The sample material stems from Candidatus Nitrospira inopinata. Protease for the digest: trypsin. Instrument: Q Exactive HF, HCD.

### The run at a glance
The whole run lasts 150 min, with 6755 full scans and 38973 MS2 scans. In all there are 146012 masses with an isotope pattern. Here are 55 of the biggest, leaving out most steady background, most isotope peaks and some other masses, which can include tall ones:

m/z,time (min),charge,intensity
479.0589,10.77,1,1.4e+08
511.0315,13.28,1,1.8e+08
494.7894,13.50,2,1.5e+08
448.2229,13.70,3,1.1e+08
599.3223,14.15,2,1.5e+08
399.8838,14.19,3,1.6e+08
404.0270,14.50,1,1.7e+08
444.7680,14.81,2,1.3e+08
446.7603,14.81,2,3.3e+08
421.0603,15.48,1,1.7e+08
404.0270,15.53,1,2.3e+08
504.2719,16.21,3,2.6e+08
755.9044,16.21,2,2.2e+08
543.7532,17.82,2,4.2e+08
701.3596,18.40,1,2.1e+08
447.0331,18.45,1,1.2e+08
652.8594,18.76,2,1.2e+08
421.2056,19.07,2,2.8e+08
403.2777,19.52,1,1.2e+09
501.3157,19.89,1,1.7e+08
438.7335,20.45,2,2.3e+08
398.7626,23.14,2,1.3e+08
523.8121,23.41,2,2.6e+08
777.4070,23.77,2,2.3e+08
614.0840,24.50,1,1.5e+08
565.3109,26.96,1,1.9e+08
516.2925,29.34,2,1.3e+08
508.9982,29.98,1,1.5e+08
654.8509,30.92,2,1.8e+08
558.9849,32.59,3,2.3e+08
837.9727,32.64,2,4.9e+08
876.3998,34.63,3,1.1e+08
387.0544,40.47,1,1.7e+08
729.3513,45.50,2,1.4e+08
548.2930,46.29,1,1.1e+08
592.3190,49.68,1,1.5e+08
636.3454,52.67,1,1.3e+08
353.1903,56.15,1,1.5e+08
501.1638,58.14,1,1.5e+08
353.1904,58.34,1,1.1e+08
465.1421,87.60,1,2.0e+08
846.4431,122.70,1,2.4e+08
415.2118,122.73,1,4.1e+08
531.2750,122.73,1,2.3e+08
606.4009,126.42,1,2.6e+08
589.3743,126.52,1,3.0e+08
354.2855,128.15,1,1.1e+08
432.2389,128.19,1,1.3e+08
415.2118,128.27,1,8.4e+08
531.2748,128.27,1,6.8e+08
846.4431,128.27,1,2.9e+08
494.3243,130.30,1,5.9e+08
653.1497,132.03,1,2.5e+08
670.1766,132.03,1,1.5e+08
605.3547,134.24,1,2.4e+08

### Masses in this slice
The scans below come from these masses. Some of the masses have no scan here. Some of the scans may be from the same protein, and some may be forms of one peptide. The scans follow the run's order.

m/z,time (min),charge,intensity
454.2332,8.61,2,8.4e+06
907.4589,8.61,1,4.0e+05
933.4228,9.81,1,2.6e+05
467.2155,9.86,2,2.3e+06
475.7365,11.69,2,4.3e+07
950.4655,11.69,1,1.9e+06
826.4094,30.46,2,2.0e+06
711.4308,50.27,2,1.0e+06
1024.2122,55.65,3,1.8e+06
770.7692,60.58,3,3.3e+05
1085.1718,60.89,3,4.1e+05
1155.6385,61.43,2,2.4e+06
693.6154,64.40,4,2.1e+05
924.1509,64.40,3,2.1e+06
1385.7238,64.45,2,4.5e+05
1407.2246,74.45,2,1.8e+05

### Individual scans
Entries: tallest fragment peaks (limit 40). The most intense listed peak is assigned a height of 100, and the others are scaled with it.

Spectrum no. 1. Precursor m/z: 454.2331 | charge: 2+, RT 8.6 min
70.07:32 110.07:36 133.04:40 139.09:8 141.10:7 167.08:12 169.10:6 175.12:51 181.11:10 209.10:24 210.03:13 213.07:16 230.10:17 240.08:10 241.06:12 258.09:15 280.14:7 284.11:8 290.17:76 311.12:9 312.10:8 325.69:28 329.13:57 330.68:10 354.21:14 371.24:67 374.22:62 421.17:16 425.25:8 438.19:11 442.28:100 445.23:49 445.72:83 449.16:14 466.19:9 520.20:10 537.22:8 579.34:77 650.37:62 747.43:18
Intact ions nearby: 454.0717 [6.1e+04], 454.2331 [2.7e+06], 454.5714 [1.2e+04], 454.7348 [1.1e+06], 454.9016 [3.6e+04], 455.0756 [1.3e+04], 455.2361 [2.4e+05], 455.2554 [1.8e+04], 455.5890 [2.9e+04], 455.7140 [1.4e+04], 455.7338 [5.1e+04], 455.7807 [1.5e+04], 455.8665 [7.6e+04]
Candidate: C(+57.02)PAHAPVR
Certainty: 0.99
Peak assignments: 70.07: imm P, 110.07: imm H, 133.04: a1, 141.10: int. PA-CO, 169.10: int. PA, 175.12: y1, 181.11: int. AH-CO, 209.10: int. AH, 230.10: a2, 240.08: b2-H2O, 258.09: b2, 280.14: int. AHA, 290.17: y5++, 311.12: b3-H2O, 325.69: y6++, 329.13: b3, 354.21: y3-NH3, 371.24: y3, 374.22: y7++, 425.25: y4-NH3, 438.19: a4, 442.28: y4, 445.23: precursor-H2O++, 445.72: precursor-NH3++, 466.19: b4, 537.22: b5, 579.34: y5, 650.37: y6, 747.43: y7

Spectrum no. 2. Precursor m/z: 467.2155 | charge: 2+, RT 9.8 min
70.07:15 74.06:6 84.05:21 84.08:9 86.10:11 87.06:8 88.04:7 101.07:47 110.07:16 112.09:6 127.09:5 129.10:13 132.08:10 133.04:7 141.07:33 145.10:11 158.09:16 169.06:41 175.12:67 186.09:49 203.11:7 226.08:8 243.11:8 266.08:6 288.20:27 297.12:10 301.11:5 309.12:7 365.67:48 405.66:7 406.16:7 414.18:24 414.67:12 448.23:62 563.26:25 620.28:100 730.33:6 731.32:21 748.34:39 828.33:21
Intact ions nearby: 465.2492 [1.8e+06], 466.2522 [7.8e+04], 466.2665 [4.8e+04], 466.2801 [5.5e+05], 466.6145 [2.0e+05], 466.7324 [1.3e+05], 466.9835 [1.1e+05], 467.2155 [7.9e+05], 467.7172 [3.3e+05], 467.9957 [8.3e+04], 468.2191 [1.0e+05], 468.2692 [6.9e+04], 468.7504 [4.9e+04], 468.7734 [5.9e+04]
Candidate: ANQGDC(+57.02)LR
Certainty: 0.99
Peak assignments: 84.05: imm Q-NH3, 86.10: imm L/I, 87.06: imm N, 88.04: imm D, 101.07: imm Q, 112.09: imm R-NH3, 133.04: imm C(cam), 158.09: a2, 169.06: b2-NH3, 175.12: y1, 186.09: b2, 243.11: int. NQ, 288.20: y2, 297.12: b3-NH3, 301.11: int. QGD, 365.67: y6-H2O++, 448.23: y3, 563.26: y4, 620.28: y5, 730.33: y6-H2O, 731.32: y6-NH3, 748.34: y6

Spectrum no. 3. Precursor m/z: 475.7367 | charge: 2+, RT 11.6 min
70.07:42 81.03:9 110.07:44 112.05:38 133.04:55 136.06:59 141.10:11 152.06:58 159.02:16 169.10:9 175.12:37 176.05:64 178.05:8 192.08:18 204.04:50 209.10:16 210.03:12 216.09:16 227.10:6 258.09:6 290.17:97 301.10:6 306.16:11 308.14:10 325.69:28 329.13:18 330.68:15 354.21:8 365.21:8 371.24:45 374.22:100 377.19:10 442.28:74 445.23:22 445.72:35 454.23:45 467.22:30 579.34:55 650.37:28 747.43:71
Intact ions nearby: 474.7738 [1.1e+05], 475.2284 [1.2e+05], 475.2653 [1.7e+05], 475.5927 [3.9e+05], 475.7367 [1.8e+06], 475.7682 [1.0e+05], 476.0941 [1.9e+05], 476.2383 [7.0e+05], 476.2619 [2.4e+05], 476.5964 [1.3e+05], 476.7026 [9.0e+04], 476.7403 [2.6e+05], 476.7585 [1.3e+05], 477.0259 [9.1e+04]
Compared with scan 1, the neutral mass is about 43.01 Da heavier. The peaks in common include that scan's y3, y4, y5, y5++, y6, y6++, y7 and y7++. Shifted by that mass: that scan's b2 to 301.10.
Candidate: (+43.01)-C(+57.02)PAHAPVR
Certainty: 0.90
Peak assignments: 70.07: imm P, 110.07: imm H, 133.04: imm C(cam), 141.10: int. PA-CO, 169.10: int. PA, 175.12: y1, 176.05: a1, 204.04: b1, 209.10: int. AH, 290.17: y5++, 301.10: b2, 306.16: int. PAH, 325.69: y6++, 354.21: y3-NH3, 371.24: y3, 374.22: y7++, 377.19: int. PAHA, 442.28: y4, 467.22: precursor-NH3++, 579.34: y5, 650.37: y6, 747.43: y7

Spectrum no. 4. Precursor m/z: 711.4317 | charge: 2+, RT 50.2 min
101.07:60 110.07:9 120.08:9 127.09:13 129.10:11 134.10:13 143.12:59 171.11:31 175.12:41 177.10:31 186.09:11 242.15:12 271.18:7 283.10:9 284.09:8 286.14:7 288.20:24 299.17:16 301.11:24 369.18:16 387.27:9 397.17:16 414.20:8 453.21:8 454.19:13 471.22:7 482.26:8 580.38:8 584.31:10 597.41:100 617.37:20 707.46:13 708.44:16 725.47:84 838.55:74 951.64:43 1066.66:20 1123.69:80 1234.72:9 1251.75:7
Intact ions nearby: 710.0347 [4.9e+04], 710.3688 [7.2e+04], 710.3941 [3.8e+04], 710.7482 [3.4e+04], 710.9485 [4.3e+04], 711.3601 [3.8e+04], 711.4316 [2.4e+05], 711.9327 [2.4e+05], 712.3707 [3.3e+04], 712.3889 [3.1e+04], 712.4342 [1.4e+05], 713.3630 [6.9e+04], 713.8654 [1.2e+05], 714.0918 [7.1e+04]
Candidate: GLQGDLIQPLVIR
Certainty: 0.99
Peak assignments: 101.07: imm Q, 143.12: a2, 171.11: b2, 175.12: y1, 186.09: int. QG, 242.15: int. LQ, 271.18: a3, 286.14: int. GDL, 288.20: y2, 299.17: b3, 301.11: int. QGD, 387.27: y3, 414.20: int. LQGD, 453.21: b5-H2O, 454.19: b5-NH3, 471.22: b5, 580.38: y5-NH3, 584.31: b6, 597.41: y5, 617.37: y11-H2O++, 708.44: y6-NH3, 725.47: y6, 838.55: y7, 951.64: y8, 1066.66: y9, 1123.69: y10, 1234.72: y11-NH3, 1251.75: y11

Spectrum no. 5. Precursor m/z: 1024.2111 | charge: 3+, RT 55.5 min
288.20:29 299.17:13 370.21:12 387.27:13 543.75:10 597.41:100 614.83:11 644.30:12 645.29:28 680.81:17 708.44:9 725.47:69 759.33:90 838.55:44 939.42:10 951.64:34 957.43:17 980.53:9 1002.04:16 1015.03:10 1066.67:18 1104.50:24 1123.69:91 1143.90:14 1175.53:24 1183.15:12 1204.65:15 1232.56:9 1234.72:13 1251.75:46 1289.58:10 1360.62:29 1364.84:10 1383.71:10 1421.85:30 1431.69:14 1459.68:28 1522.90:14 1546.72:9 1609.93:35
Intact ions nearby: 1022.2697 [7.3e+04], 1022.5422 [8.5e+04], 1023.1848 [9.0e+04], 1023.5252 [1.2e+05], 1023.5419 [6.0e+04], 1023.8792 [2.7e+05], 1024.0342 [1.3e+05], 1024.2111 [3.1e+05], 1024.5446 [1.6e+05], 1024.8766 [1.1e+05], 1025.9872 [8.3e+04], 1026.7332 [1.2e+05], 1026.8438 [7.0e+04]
Candidate: AARESEDPTFAGGAVSTGLQGDLIQPLVIR selected as M+2
Certainty: 0.99
Peak assignments: 288.20: y2, 299.17: int. GLQ, 387.27: y3, 543.75: b10-H2O++, 597.41: y5, 644.30: b6, 645.29: b13++, 680.81: b14++, 708.44: y6-NH3, 725.47: y6, 759.33: b7, 838.55: y7, 939.42: b9-H2O, 951.64: y8, 957.43: b9, 1066.67: y9, 1104.50: b10, 1123.69: y10, 1175.53: b11, 1204.65: y24-NH3++, 1232.56: b12, 1234.72: y11-NH3, 1251.75: y11, 1289.58: b13, 1360.62: b14, 1421.85: y13, 1431.69: a15, 1459.68: b15, 1522.90: y14, 1546.72: b16, 1609.93: y15

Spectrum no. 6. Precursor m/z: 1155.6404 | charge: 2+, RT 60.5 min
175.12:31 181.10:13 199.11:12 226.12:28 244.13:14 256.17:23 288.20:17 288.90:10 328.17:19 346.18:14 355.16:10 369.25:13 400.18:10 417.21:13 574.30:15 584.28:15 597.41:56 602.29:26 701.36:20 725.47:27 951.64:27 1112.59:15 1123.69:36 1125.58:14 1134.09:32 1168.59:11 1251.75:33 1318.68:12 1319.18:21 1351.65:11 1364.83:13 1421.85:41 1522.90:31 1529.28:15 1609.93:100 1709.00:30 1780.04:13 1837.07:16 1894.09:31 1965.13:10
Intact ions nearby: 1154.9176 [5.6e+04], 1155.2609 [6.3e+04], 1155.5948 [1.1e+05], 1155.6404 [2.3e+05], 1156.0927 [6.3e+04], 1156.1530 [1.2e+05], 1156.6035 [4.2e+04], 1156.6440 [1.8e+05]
Relative to scan 4, this peptide measures about 888.42 Da heavier. Shared peaks include that scan's y1, y2, y5, y6, y8, y10 and y11.
Candidate: PTFAGGAVSTGLQGDLIQPLVIR
Certainty: 0.90
Peak assignments: 175.12: y1, 181.10: b2-H2O, 199.11: b2, 226.12: int. QP, 288.20: y2, 328.17: b3-H2O, 346.18: b3, 417.21: b4, 574.30: a7, 584.28: b7-H2O, 597.41: y5, 602.29: b7, 701.36: b8, 725.47: y6, 951.64: y8, 1123.69: y10, 1251.75: y11, 1364.83: y12, 1421.85: y13, 1522.90: y14, 1609.93: y15, 1709.00: y16, 1780.04: y17, 1837.07: y18, 1894.09: y19, 1965.13: y20

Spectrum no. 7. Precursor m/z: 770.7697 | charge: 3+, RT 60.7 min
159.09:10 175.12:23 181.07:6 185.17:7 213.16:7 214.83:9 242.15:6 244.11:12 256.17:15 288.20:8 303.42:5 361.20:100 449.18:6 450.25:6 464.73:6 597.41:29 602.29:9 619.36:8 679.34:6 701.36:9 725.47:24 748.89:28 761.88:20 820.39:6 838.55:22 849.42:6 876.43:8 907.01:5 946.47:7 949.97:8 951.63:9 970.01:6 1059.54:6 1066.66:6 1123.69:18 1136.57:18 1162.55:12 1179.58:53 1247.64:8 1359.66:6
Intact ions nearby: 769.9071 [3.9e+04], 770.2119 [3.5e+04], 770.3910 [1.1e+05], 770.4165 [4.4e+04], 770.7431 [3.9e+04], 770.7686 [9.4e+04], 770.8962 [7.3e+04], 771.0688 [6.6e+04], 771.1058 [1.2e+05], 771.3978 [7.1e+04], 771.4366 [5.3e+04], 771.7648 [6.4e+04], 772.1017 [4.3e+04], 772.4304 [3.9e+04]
The same neutral mass as scan 6, in a different charge state and at about the same time. Recurring here: that scan's b7, b8, y1, y2, y5, y6, y8 and y10.
Candidate: PTFAGGAVSTGLQGDLIQPLVIR
Certainty: 0.99
Peak assignments: 175.12: y1, 288.20: y2, 597.41: y5, 602.29: b7, 701.36: b8, 725.47: y6, 838.55: y7, 946.47: b11, 951.63: y8, 1059.54: b12, 1066.66: y9, 1123.69: y10, 1359.66: b15

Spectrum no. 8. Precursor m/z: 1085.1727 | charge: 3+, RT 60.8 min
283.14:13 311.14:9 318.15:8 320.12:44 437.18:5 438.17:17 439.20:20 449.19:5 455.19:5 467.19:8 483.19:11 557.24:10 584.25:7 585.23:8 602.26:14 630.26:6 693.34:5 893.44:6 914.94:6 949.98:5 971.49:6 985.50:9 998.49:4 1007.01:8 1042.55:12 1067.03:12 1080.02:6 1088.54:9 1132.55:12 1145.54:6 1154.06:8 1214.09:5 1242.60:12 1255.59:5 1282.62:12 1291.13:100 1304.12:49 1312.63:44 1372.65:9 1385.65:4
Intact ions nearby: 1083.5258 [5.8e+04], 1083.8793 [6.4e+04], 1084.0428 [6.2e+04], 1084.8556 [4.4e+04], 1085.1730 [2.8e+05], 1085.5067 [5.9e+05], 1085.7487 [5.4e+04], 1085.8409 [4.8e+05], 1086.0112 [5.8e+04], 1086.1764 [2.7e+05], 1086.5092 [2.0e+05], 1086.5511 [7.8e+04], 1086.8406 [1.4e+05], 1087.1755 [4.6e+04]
Candidate: unknown

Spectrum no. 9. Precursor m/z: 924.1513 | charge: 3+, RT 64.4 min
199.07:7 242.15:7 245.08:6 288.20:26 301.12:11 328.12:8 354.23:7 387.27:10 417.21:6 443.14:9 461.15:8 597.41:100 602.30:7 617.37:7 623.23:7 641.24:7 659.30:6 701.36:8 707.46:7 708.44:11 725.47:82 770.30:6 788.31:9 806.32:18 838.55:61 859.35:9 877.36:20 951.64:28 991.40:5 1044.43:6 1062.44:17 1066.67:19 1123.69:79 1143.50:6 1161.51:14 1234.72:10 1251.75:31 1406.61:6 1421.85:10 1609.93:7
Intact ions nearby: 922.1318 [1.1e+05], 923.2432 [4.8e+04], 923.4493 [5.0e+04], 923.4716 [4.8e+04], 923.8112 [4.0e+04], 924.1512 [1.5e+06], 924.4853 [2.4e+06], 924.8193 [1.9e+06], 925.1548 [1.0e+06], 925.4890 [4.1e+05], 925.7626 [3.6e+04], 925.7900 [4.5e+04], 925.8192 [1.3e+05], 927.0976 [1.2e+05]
Against scan 7, this peptide measures about 460.14 Da heavier. Shared peaks include scan 7's y2, y5, y6, y7, y8, y9 and y10. Shifted by that mass: scan 7's b7 to 1062.44 (b11 here), b8 to 1161.51 (b12 here), b11 to 1406.61 (b15 here).
Candidate: ESEDPTFAGGAVSTGLQGDLIQPLVIR
Certainty: 0.99
Peak assignments: 199.07: b2-H2O, 242.15: int. LQ, 245.08: int. ED, 288.20: y2, 301.12: int. QGD, 328.12: b3-H2O, 387.27: y3, 417.21: int. PTFA, 443.14: b4-H2O, 461.15: b4, 597.41: y5, 617.37: y11-H2O++, 641.24: b6-H2O, 708.44: y6-NH3, 725.47: y6, 788.31: b7-H2O, 806.32: b7, 838.55: y7, 859.35: b8-H2O, 877.36: b8, 951.64: y8, 991.40: b10, 1044.43: b11-H2O, 1062.44: b11, 1066.67: y9, 1123.69: y10, 1143.50: b12-H2O, 1161.51: b12, 1234.72: y11-NH3, 1251.75: y11, 1406.61: b15, 1421.85: y13, 1609.93: y15

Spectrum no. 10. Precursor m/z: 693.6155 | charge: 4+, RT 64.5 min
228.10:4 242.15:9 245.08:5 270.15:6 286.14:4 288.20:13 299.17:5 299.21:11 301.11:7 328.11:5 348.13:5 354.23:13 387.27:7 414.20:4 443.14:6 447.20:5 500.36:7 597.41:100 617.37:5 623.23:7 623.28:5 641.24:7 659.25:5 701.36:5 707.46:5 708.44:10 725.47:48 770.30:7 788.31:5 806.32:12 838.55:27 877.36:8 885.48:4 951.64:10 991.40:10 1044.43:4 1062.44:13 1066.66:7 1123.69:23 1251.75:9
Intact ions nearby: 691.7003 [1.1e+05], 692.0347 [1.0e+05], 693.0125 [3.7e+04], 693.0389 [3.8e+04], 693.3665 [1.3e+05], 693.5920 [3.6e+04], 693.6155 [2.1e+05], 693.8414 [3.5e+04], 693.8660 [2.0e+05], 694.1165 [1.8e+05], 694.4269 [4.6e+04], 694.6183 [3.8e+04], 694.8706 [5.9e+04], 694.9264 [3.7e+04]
Candidate: ESEDPTFAGGAVSTGLQGDLIQPLVIR selected as M+1
Certainty: 0.99
Peak assignments: 242.15: int. LQ, 245.08: int. ED, 286.14: int. GDL, 288.20: y2, 299.17: int. GLQ, 299.21: y5++, 301.11: int. QGD, 328.11: b3-H2O, 387.27: y3, 414.20: int. LQGD, 443.14: b4-H2O, 500.36: y4, 597.41: y5, 617.37: y11-H2O++, 641.24: b6-H2O, 708.44: y6-NH3, 725.47: y6, 788.31: b7-H2O, 806.32: b7, 838.55: y7, 877.36: b8, 951.64: y8, 991.40: b10, 1044.43: b11-H2O, 1062.44: b11, 1066.66: y9, 1123.69: y10, 1251.75: y11

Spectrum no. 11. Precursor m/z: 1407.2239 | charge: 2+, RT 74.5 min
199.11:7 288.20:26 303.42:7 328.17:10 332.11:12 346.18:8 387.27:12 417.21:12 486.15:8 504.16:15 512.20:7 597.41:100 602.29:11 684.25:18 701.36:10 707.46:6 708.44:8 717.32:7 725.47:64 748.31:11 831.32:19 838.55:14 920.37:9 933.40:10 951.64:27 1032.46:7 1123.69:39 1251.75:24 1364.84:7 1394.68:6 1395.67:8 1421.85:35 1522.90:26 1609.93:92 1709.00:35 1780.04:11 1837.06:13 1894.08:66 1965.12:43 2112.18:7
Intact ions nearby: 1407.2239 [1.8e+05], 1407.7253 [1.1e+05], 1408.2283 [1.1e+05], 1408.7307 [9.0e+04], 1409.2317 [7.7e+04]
Compared with scan 9, this peptide measures about 43.00 Da heavier. Recurring here: scan 9's y5, y6, y7, y8, y10, y11, y13 and y15. Moved by the same mass: that scan's b4 to 504.16, b8 to 920.37.
Candidate: (+43.01)-ESEDPTFAGGAVSTGLQGDLIQPLVIR
Certainty: 0.60
Other contenders: something else (0.40)
Peak assignments: 199.11: int. PT, 288.20: y2, 328.17: int. PTF-H2O, 332.11: int. SED, 346.18: int. PTF, 387.27: y3, 417.21: int. PTFA, 486.15: b4-H2O, 504.16: b4, 597.41: y5, 684.25: b6-H2O, 708.44: y6-NH3, 725.47: y6, 831.32: b7-H2O, 838.55: y7, 920.37: b8, 951.64: y8, 1123.69: y10, 1251.75: y11, 1364.84: y12, 1421.85: y13, 1522.90: y14, 1609.93: y15, 1709.00: y16, 1780.04: y17, 1837.06: y18, 1894.08: y19, 1965.12: y20, 2112.18: y21

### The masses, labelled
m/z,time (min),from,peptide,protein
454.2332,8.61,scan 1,C(+57.02)PAHAPVR,Plastocyanin-like domain-containing protein (A0A0S4KVS0)
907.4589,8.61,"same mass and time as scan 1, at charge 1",C(+57.02)PAHAPVR,Plastocyanin-like domain-containing protein (A0A0S4KVS0)
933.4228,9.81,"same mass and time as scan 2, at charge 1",ANQGDC(+57.02)LR,Plastocyanin-like domain-containing protein (A0A0S4KVS0)
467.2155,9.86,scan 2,ANQGDC(+57.02)LR,Plastocyanin-like domain-containing protein (A0A0S4KVS0)
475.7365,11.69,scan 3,(+43.01)-C(+57.02)PAHAPVR,Plastocyanin-like domain-containing protein (A0A0S4KVS0)
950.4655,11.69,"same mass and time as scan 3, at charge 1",(+43.01)-C(+57.02)PAHAPVR,Plastocyanin-like domain-containing protein (A0A0S4KVS0)
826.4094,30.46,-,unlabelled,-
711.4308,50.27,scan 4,GLQGDLIQPLVIR,Plastocyanin-like domain-containing protein (A0A0S4KVS0)
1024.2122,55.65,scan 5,AARESEDPTFAGGAVSTGLQGDLIQPLVIR selected as M+2,Plastocyanin-like domain-containing protein (A0A0S4KVS0)
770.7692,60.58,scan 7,PTFAGGAVSTGLQGDLIQPLVIR,Plastocyanin-like domain-containing protein (A0A0S4KVS0)
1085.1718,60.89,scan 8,unlabelled,-
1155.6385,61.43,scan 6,PTFAGGAVSTGLQGDLIQPLVIR,Plastocyanin-like domain-containing protein (A0A0S4KVS0)
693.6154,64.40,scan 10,ESEDPTFAGGAVSTGLQGDLIQPLVIR selected as M+1,Plastocyanin-like domain-containing protein (A0A0S4KVS0)
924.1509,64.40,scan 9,ESEDPTFAGGAVSTGLQGDLIQPLVIR,Plastocyanin-like domain-containing protein (A0A0S4KVS0)
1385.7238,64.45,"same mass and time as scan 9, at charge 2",ESEDPTFAGGAVSTGLQGDLIQPLVIR,Plastocyanin-like domain-containing protein (A0A0S4KVS0)
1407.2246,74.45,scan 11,(+43.01)-ESEDPTFAGGAVSTGLQGDLIQPLVIR (uncertain),"Plastocyanin-like domain-containing protein (A0A0S4KVS0), if the peptide is right"

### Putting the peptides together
- Scans 1, 2, 3, 4, 5, 6, 7, 9 and 10: 6 peptides of Plastocyanin-like domain-containing protein (NITINOP_0723, A0A0S4KVS0, Candidatus Nitrospira). These scans cover residues 105-112 and 155-192 of its 1577 residues. Scan 11 may belong here too.